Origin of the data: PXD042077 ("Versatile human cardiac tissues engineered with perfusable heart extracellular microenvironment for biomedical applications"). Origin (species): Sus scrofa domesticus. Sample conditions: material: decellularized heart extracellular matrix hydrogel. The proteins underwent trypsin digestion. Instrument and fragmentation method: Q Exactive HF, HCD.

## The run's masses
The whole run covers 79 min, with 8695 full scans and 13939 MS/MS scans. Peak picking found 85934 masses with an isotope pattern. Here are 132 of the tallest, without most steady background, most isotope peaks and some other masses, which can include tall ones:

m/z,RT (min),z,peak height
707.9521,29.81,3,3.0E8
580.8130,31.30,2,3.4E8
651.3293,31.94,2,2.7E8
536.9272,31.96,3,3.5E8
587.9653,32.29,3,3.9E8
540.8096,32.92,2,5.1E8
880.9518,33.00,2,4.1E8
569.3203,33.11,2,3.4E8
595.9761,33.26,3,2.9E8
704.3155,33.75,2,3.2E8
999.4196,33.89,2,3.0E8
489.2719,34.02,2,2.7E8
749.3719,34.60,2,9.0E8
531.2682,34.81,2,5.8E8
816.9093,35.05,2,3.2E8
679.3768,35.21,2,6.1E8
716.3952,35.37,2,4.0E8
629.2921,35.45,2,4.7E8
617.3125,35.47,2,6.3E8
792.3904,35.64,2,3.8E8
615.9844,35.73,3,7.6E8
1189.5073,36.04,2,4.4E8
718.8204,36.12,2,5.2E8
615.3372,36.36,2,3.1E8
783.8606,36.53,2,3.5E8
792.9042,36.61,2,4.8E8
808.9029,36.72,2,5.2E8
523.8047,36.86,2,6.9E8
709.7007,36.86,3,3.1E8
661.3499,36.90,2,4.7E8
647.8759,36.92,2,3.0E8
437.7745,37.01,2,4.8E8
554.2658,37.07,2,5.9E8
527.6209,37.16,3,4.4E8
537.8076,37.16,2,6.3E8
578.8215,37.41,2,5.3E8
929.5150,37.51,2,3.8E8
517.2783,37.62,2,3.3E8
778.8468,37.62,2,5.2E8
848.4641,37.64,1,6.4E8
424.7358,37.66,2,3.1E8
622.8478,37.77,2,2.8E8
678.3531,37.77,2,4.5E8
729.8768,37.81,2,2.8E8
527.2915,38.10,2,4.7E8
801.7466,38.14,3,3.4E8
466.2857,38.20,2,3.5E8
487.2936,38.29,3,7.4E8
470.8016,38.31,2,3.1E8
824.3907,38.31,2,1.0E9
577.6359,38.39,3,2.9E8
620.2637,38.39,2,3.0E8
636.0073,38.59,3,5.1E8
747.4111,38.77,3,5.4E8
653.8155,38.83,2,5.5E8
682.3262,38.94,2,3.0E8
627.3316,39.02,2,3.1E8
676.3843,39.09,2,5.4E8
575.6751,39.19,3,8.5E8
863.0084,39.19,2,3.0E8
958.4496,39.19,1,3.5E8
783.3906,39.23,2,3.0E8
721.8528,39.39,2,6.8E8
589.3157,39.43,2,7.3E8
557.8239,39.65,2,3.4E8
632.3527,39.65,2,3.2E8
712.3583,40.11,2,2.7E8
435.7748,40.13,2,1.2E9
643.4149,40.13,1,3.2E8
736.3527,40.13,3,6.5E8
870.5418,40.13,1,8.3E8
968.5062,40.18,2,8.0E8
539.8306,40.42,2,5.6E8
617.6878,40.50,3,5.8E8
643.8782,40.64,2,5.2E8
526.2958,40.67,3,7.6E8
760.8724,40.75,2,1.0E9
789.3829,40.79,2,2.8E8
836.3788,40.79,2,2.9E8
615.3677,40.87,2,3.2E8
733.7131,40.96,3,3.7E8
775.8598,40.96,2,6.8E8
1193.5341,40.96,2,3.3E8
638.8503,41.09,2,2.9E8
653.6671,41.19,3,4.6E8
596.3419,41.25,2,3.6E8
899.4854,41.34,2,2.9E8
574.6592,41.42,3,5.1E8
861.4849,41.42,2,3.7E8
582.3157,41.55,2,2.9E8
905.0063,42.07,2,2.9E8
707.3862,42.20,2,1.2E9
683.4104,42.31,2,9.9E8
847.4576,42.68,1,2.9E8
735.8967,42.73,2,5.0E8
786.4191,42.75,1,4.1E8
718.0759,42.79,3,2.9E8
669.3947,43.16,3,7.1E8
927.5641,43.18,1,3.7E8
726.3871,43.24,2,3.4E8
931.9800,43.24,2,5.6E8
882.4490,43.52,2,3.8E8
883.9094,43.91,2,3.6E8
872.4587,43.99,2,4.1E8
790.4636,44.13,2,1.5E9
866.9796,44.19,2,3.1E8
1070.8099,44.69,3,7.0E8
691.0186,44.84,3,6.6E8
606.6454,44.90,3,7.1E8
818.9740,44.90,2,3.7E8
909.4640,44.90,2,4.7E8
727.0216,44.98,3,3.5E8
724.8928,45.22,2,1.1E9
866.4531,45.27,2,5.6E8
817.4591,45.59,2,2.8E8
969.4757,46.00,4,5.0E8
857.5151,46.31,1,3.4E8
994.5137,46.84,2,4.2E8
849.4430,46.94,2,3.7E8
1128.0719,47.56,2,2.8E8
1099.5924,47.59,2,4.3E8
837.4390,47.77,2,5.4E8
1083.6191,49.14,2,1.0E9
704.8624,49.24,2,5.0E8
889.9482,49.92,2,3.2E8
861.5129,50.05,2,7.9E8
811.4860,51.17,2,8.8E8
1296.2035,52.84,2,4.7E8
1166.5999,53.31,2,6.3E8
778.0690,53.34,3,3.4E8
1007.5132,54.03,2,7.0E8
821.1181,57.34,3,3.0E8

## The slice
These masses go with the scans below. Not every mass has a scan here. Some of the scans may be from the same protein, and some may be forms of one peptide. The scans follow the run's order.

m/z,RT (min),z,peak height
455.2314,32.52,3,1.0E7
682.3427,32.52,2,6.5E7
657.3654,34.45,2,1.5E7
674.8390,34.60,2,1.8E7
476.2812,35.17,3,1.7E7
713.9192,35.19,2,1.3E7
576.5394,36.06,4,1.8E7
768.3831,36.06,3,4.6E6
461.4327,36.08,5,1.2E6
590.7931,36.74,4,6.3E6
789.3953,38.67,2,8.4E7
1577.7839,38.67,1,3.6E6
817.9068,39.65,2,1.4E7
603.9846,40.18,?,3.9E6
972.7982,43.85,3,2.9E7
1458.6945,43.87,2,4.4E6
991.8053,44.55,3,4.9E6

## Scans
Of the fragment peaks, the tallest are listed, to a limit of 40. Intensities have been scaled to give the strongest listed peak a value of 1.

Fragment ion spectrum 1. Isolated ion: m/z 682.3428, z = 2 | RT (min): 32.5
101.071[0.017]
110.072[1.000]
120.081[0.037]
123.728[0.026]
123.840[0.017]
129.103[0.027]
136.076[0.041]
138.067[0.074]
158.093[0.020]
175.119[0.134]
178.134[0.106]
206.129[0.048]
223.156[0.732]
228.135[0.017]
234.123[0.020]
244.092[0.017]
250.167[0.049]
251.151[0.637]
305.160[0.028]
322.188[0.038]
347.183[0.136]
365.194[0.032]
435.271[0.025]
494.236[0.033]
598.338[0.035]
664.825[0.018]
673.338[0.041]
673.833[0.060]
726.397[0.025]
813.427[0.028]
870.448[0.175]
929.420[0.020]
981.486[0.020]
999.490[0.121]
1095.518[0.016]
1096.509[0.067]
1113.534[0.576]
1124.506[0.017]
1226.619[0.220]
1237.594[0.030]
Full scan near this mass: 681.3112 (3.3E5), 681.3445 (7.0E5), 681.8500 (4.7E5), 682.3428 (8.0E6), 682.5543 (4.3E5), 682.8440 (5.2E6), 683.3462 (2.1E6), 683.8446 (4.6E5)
Top candidate: HLNEGSQYLFR
Posterior probability: 0.99
Source protein: Titin (A0A8D0P1X1)
Assignments: {"imm. Q": 101.071, "imm. H": 110.072, "imm. F": 120.081, "imm. Y": 136.076, "y(1)-NH3": 158.093, "y(1)": 175.119, "a(2)": 223.156, "int(LN)": 228.135, "int(NE)": 244.092, "b(2)": 251.151, "y(2)-NH3": 305.160, "y(2)": 322.188, "b(3)-H2O": 347.183, "b(3)": 365.194, "y(3)": 435.271, "b(4)": 494.236, "y(4)": 598.338, "precursor-H2O^2+": 673.338, "precursor-NH3^2+": 673.833, "y(5)": 726.397, "y(6)": 813.427, "y(7)": 870.448, "b(8)": 929.420, "y(8)-H2O": 981.486, "y(8)": 999.490, "y(9)-H2O": 1095.518, "y(9)-NH3": 1096.509, "y(9)": 1113.534, "y(10)": 1226.619}

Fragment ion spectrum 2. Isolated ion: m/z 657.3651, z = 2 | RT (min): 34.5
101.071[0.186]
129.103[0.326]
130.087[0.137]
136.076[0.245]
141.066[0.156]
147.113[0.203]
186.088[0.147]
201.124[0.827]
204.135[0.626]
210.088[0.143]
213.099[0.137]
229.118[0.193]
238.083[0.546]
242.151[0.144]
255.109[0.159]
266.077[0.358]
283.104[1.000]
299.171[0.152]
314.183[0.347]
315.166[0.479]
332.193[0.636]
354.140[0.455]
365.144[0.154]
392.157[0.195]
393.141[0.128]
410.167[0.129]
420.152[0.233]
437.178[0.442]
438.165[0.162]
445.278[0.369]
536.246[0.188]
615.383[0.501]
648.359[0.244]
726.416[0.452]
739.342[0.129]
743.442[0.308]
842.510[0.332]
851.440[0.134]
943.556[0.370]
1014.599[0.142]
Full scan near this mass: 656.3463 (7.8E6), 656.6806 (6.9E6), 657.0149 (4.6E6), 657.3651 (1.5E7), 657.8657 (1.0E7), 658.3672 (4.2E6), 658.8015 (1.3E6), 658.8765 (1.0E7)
Top candidate: (+57.02)-QNATVQGLIQGK
Posterior probability: 0.60
Competing matches: something unlisted, probability 0.40
Source protein: Titin (A0A8D0P1X1), if the peptide is right
Assignments: {"imm. Q": 101.071, "y(1)-H2O": 129.103, "y(1)-NH3": 130.087, "y(1)": 147.113, "b(1)": 186.088, "int(TV)": 201.124, "y(2)": 204.135, "int(IQ)": 242.151, "b(2)-NH3": 283.104, "int(QGL)": 299.171, "y(3)-H2O": 314.183, "y(3)-NH3": 315.166, "y(3)": 332.193, "b(3)-NH3": 354.140, "y(4)": 445.278, "y(6)": 615.383, "precursor-H2O^2+": 648.359, "y(7)-NH3": 726.416, "b(7)-NH3": 739.342, "y(7)": 743.442, "y(8)": 842.510, "b(8)-H2O": 851.440, "y(9)": 943.556, "y(10)": 1014.599}

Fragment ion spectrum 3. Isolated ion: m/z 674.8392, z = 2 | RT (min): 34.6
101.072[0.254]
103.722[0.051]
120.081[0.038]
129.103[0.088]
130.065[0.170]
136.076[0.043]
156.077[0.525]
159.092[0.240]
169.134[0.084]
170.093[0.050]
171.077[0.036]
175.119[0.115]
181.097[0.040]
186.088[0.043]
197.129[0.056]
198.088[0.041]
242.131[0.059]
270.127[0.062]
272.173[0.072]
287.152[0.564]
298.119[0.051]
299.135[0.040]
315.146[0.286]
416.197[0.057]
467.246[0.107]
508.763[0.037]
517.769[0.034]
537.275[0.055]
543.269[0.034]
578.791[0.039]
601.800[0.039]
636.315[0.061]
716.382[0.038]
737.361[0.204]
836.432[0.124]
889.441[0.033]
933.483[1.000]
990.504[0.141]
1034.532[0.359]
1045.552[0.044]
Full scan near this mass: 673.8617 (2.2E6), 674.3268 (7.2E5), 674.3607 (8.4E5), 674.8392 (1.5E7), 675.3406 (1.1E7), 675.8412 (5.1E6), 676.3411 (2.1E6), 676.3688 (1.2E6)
Top candidate: (+57.02)-AWTPVTC(+57.02)TVTR
Posterior probability: 0.60
Competing matches: something unlisted, probability 0.40
Source protein: Titin (A0A8D0P1X1), if the peptide is right
Assignments: {"a(1)": 101.072, "imm. W": 159.092, "int(PV-CO)": 169.134, "y(1)": 175.119, "int(PV)": 197.129, "a(2)": 287.152, "b(2)": 315.146, "b(3)": 416.197, "y(8)^2+": 467.246, "y(9)-H2O^2+": 508.763, "y(9)^2+": 517.769, "y(10)-H2O^2+": 601.800, "y(5)": 636.315, "y(6)": 737.361, "y(7)": 836.432, "y(8)": 933.483, "y(9)": 1034.532}

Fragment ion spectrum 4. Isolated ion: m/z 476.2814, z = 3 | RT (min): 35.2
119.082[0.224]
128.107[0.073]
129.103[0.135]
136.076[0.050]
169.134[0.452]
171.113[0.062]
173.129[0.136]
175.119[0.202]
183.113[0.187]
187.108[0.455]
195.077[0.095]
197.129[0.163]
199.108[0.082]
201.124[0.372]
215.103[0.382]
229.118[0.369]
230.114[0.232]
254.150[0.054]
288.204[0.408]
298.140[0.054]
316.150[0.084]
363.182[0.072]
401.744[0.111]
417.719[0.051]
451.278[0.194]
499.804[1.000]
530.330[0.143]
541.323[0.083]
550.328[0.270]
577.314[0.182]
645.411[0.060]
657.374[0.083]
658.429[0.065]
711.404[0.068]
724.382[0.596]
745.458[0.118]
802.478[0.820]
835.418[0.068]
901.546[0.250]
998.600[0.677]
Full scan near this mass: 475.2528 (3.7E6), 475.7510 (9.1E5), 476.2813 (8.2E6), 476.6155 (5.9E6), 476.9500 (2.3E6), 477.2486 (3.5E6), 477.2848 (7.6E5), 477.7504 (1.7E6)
Top candidate: IDVTPVGSKLEIR
Posterior probability: 0.99
Source protein: Titin (A0A8D0P1X1)
Assignments: {"int(PV-CO)": 169.134, "int(TP-CO)": 171.113, "y(1)": 175.119, "int(DV-CO)": 187.108, "int(PV)": 197.129, "int(TP)": 199.108, "a(2)": 201.124, "int(DV)": 215.103, "b(2)": 229.118, "int(PVG)": 254.150, "y(2)": 288.204, "int(DVT-H2O)": 298.140, "int(DVT)": 316.150, "y(7)^2+": 401.744, "y(8)^2+": 451.278, "y(9)^2+": 499.804, "y(4)": 530.330, "y(10)-H2O^2+": 541.323, "y(10)^2+": 550.328, "y(12)^2+": 657.374, "y(5)": 658.429, "y(6)": 745.458, "y(7)": 802.478, "y(8)": 901.546, "y(9)": 998.600}

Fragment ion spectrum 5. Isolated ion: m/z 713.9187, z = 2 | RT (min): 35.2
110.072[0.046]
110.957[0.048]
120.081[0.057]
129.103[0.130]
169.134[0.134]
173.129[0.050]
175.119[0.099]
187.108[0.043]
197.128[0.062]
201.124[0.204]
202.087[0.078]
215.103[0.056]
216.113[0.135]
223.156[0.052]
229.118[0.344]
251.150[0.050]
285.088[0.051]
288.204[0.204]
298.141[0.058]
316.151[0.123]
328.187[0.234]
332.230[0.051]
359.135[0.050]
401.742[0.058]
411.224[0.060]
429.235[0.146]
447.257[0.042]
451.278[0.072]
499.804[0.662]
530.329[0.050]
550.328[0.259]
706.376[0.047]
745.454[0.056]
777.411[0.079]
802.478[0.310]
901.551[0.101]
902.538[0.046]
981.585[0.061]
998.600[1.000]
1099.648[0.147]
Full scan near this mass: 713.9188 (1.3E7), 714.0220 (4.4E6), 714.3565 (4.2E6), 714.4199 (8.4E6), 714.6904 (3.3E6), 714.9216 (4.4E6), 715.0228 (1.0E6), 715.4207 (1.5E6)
Same neutral mass as scan 4, at another charge and at about the same time. The peaks in common include scan 4's y(6), y(7), y(7)^2+, y(8), y(8)^2+, y(9), y(9)^2+ and y(10)^2+.
Top candidate: IDVTPVGSKLEIR
Posterior probability: 0.99
Source protein: Titin (A0A8D0P1X1)
Assignments: {"int(PV-CO)": 169.134, "y(1)": 175.119, "int(DV-CO)": 187.108, "int(PV)": 197.128, "a(2)": 201.124, "int(DV)": 215.103, "b(2)": 229.118, "y(2)": 288.204, "int(DVT-H2O)": 298.141, "int(DVT)": 316.151, "b(3)": 328.187, "y(7)^2+": 401.742, "b(4)-H2O": 411.224, "b(4)": 429.235, "y(8)^2+": 451.278, "y(9)^2+": 499.804, "y(4)": 530.329, "y(10)^2+": 550.328, "y(6)": 745.454, "y(7)": 802.478, "y(8)": 901.551, "y(9)": 998.600, "y(10)": 1099.648}

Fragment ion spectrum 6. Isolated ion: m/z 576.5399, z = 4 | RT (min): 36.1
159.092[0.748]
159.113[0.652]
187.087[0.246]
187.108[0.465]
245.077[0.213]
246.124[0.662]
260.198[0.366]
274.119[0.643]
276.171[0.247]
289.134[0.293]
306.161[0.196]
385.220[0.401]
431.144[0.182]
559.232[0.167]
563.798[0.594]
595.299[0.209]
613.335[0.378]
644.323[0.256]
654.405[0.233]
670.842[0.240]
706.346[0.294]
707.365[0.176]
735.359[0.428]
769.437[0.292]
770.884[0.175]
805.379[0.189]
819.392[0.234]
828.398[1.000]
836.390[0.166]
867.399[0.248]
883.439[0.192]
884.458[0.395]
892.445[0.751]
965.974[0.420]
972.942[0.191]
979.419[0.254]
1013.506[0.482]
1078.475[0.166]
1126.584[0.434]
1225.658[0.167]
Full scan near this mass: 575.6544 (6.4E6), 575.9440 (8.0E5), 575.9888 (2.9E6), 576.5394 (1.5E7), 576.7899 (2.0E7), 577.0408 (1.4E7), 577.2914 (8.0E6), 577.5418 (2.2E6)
Top candidate: VSWFKDEADVLEDDRTHIK
Posterior probability: 0.99
Source protein: Titin (A0A8D0P1X1)
Assignments: {"imm. W": 159.092, "a(2)": 159.113, "b(2)": 187.108, "int(DE)": 245.077, "int(SW-CO)": 246.124, "y(2)": 260.198, "int(SW)": 274.119, "int(FK)": 276.171, "y(6)^2+": 385.220, "int(DEAD)": 431.144, "y(9)^2+": 563.798, "y(15)^3+": 595.299, "y(10)^2+": 613.335, "y(16)^3+": 644.323, "y(5)": 654.405, "y(11)^2+": 670.842, "y(17)^3+": 706.346, "y(18)^3+": 735.359, "y(6)": 769.437, "y(13)^2+": 770.884, "y(14)-H2O^2+": 819.392, "y(14)^2+": 828.398, "y(15)-H2O^2+": 883.439, "y(7)": 884.458, "y(15)^2+": 892.445, "y(16)^2+": 965.974, "y(8)": 1013.506, "b(9)": 1078.475, "y(9)": 1126.584, "y(10)": 1225.658}

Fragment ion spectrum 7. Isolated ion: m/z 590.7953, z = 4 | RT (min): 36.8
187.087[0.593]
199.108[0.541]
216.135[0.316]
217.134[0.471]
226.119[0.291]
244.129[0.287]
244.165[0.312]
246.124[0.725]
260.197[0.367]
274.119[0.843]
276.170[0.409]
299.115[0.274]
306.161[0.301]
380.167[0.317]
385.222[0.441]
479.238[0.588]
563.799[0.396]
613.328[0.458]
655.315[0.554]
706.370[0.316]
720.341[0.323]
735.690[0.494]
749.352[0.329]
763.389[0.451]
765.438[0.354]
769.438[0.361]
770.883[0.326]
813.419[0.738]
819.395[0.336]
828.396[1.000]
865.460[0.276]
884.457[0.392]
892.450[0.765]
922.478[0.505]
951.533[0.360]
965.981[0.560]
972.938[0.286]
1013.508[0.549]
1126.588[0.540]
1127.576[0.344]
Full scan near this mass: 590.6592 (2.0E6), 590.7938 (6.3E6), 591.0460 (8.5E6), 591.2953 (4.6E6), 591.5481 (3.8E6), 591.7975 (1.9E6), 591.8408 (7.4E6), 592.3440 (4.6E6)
Relative to scan 6, the neutral mass is about 57.02 Da heavier. Shared peaks include that scan's y(8), y(9), y(9)^2+, y(10)^2+, y(13)^2+, y(14)^2+, y(15)^2+ and y(16)^2+. Shifted by that mass: that scan's b(2) to 244.129.
Top candidate: (+57.02)-VSWFKDEADVLEDDRTHIK
Posterior probability: 0.70
Competing matches: something unlisted, probability 0.30
Source protein: Titin (A0A8D0P1X1), if the peptide is right
Assignments: {"a(2)": 216.135, "b(2)-H2O": 226.119, "b(2)": 244.129, "int(SW-CO)": 246.124, "y(2)": 260.197, "int(SW)": 274.119, "int(FK)": 276.170, "y(6)^2+": 385.222, "y(9)^2+": 563.799, "y(10)^2+": 613.328, "b(16)^3+": 655.315, "y(12)^2+": 706.370, "y(6)": 769.438, "y(13)^2+": 770.883, "y(14)-H2O^2+": 819.395, "y(14)^2+": 828.396, "y(7)": 884.457, "y(15)^2+": 892.450, "y(16)^2+": 965.981, "y(8)": 1013.508, "y(9)": 1126.588}

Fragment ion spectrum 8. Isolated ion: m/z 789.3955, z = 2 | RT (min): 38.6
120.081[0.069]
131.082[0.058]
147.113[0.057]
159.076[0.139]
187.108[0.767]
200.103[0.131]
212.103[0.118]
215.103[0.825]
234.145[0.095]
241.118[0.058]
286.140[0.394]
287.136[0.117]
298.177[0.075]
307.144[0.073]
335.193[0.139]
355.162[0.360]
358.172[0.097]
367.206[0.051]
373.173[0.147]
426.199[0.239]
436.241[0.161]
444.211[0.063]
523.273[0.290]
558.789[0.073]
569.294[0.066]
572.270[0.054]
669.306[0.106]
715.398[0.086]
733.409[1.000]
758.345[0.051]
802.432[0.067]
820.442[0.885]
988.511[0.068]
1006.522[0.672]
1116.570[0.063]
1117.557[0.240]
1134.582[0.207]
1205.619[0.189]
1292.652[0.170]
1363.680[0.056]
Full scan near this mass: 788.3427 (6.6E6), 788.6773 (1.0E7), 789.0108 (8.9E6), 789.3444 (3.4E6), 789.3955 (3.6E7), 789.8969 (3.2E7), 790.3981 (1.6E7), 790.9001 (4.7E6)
Top candidate: DVASAQWSPLSTTSK
Posterior probability: 0.99
Source protein: Titin (A0A8D0P1X1)
Assignments: {"int(AS-CO)": 131.082, "y(1)": 147.113, "int(AS)": 159.076, "a(2)": 187.108, "int(AQ)": 200.103, "b(2)": 215.103, "y(2)": 234.145, "b(3)": 286.140, "int(SAQ)": 287.136, "int(SPL)": 298.177, "y(3)": 335.193, "b(4)-H2O": 355.162, "int(ASAQ)": 358.172, "y(7)^2+": 367.206, "b(4)": 373.173, "b(5)-H2O": 426.199, "y(4)": 436.241, "b(5)": 444.211, "y(5)": 523.273, "y(10)-H2O^2+": 558.789, "b(6)": 572.270, "y(7)-H2O": 715.398, "y(7)": 733.409, "b(7)": 758.345, "y(8)-H2O": 802.432, "y(8)": 820.442, "y(9)-H2O": 988.511, "y(9)": 1006.522, "y(10)-H2O": 1116.570, "y(10)-NH3": 1117.557, "y(10)": 1134.582, "y(11)": 1205.619, "y(12)": 1292.652, "y(13)": 1363.680}

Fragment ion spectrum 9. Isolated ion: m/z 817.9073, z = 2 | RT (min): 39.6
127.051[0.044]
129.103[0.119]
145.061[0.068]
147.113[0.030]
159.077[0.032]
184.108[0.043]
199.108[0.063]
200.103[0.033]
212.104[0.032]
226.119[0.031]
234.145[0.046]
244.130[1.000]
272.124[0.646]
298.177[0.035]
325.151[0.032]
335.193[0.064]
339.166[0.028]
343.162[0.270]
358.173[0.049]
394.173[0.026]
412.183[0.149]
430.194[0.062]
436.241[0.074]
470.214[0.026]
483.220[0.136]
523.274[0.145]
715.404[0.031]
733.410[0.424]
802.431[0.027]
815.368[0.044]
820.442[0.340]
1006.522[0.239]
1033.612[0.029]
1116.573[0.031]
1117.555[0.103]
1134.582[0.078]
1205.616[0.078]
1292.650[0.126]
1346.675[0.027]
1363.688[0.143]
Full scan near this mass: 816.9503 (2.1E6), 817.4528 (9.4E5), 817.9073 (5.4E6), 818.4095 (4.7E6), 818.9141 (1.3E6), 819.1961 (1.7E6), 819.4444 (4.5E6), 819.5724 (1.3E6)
Compared with scan 8, this peptide measures about 57.02 Da heavier. The peaks in common include scan 8's y(5), y(7), y(8), y(9), y(10), y(11), y(12) and y(13). Shifted by that mass: that scan's b(2) to 272.124, b(3) to 343.162, b(4) to 430.194, b(7) to 815.368.
Top candidate: (+57.02)-DVASAQWSPLSTTSK
Posterior probability: 0.65
Competing matches: something unlisted, probability 0.35
Source protein: Titin (A0A8D0P1X1), if the peptide is right
Assignments: {"y(1)-H2O": 129.103, "a(1)": 145.061, "y(1)": 147.113, "int(AS)": 159.077, "int(AQ)": 200.103, "y(2)": 234.145, "a(2)": 244.130, "b(2)": 272.124, "int(SPL)": 298.177, "b(3)-H2O": 325.151, "y(3)": 335.193, "b(3)": 343.162, "int(ASAQ)": 358.173, "b(4)-H2O": 412.183, "b(4)": 430.194, "y(4)": 436.241, "b(5)-H2O": 483.220, "y(5)": 523.274, "y(7)-H2O": 715.404, "y(7)": 733.410, "y(8)-H2O": 802.431, "b(7)": 815.368, "y(8)": 820.442, "y(9)": 1006.522, "y(10)-H2O": 1116.573, "y(10)-NH3": 1117.555, "y(10)": 1134.582, "y(11)": 1205.616, "y(12)": 1292.650, "y(13)": 1363.688}

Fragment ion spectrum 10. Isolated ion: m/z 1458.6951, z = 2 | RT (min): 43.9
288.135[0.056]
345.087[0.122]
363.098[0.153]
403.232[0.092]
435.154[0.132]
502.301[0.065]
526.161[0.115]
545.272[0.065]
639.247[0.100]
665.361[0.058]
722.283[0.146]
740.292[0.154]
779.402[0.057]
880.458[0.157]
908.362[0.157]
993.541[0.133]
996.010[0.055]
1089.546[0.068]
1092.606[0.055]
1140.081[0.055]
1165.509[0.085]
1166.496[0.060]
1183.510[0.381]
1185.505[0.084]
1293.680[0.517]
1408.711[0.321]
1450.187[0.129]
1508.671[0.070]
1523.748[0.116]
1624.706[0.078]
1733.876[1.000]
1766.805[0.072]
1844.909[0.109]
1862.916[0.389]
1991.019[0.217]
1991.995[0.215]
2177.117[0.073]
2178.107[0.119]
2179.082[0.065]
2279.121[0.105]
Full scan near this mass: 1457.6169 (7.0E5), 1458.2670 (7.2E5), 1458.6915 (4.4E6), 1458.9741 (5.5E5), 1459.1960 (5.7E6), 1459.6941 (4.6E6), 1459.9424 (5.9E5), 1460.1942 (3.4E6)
Top candidate: DSC(+57.02)YLTWKEPLDDGGSVITNYVVER
Posterior probability: 0.99
Source protein: Titin (A0A8D0P1X1)
Assignments: {"int(TW)": 288.135, "b(3)-H2O": 345.087, "b(3)": 363.098, "y(3)": 403.232, "y(4)": 502.301, "b(4)": 526.161, "int(TWKE)": 545.272, "b(5)": 639.247, "y(5)": 665.361, "b(6)-H2O": 722.283, "b(6)": 740.292, "y(6)": 779.402, "y(7)": 880.458, "b(7)-H2O": 908.362, "y(8)": 993.541, "y(18)^2+": 996.010, "y(9)": 1092.606, "b(9)-H2O": 1165.509, "b(9)-NH3": 1166.496, "b(9)": 1183.510, "y(12)": 1293.680, "y(13)": 1408.711, "precursor-NH3^2+": 1450.187, "b(12)": 1508.671, "y(14)": 1523.748, "y(16)": 1733.876, "y(17)-H2O": 1844.909, "y(17)": 1862.916, "y(18)": 1991.019, "y(19)": 2177.117, "y(19) iso1": 2178.107}

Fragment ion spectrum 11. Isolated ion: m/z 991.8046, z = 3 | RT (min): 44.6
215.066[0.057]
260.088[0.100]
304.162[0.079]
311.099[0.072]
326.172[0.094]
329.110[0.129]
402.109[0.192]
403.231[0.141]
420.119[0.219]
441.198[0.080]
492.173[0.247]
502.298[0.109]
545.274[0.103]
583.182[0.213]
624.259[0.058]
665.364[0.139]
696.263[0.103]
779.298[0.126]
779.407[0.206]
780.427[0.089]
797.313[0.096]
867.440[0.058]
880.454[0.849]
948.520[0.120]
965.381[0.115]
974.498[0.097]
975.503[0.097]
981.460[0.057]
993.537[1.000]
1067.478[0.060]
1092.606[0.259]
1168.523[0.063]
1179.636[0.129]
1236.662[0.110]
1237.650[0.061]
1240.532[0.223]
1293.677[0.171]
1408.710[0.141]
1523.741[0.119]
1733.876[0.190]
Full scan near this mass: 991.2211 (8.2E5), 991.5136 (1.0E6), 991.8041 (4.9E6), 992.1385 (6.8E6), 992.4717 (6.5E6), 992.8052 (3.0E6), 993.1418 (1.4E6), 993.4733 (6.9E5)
Against scan 10, this peptide measures about 57.02 Da heavier. The peaks in common include that scan's y(6), y(7), y(8), y(9), y(12), y(13), y(14) and y(16). Shifted by that mass: that scan's b(3) to 420.119, b(4) to 583.182, b(5) to 696.263, b(6) to 797.313, b(9) to 1240.532.
Top candidate: (+57.02)-DSC(+57.02)YLTWKEPLDDGGSVITNYVVER
Posterior probability: 0.75
Competing matches: something unlisted, probability 0.25
Source protein: Titin (A0A8D0P1X1), if the peptide is right
Assignments: {"b(2)": 260.088, "y(2)": 304.162, "int(PLD)": 326.172, "b(3)-H2O": 402.109, "y(3)": 403.231, "b(3)": 420.119, "int(PLDD)": 441.198, "y(4)": 502.298, "int(TWKE)": 545.274, "b(4)": 583.182, "y(5)": 665.364, "b(5)": 696.263, "b(6)-H2O": 779.298, "y(6)": 779.407, "b(6)": 797.313, "y(16)^2+": 867.440, "y(7)": 880.454, "b(7)-H2O": 965.381, "y(8)": 993.537, "y(9)": 1092.606, "y(10)": 1179.636, "y(11)": 1236.662, "b(9)": 1240.532, "y(12)": 1293.677, "y(13)": 1408.710, "y(14)": 1523.741, "y(16)": 1733.876}

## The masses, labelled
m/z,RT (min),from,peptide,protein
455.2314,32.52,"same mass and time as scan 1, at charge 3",HLNEGSQYLFR,Titin (A0A8D0P1X1)
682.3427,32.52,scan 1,HLNEGSQYLFR,Titin (A0A8D0P1X1)
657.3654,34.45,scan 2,(+57.02)-QNATVQGLIQGK (uncertain),"Titin (A0A8D0P1X1), if the peptide is right"
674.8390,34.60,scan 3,(+57.02)-AWTPVTC(+57.02)TVTR (uncertain),"Titin (A0A8D0P1X1), if the peptide is right"
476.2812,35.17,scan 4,IDVTPVGSKLEIR,Titin (A0A8D0P1X1)
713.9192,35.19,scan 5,IDVTPVGSKLEIR,Titin (A0A8D0P1X1)
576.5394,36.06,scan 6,VSWFKDEADVLEDDRTHIK,Titin (A0A8D0P1X1)
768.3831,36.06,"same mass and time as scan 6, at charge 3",VSWFKDEADVLEDDRTHIK,Titin (A0A8D0P1X1)
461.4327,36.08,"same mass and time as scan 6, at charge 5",VSWFKDEADVLEDDRTHIK,Titin (A0A8D0P1X1)
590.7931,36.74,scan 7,(+57.02)-VSWFKDEADVLEDDRTHIK (uncertain),"Titin (A0A8D0P1X1), if the peptide is right"
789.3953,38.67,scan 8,DVASAQWSPLSTTSK,Titin (A0A8D0P1X1)
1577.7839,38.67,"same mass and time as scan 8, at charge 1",DVASAQWSPLSTTSK,Titin (A0A8D0P1X1)
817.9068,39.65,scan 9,(+57.02)-DVASAQWSPLSTTSK (uncertain),"Titin (A0A8D0P1X1), if the peptide is right"
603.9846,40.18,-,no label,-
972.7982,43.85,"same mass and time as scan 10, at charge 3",DSC(+57.02)YLTWKEPLDDGGSVITNYVVER,Titin (A0A8D0P1X1)
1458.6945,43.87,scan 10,DSC(+57.02)YLTWKEPLDDGGSVITNYVVER,Titin (A0A8D0P1X1)
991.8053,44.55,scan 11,(+57.02)-DSC(+57.02)YLTWKEPLDDGGSVITNYVVER (uncertain),"Titin (A0A8D0P1X1), if the peptide is right"

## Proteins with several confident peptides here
- Scans 1, 4, 5, 6, 8 and 10: 5 peptides of Titin (A0A8D0P1X1). These scans cover residues 10458-10476, 10873-10885, 10932-10956, 10958-10972 and 10980-10990 of its 27034 residues. Scans 2, 3, 7, 9 and 11 may belong here too.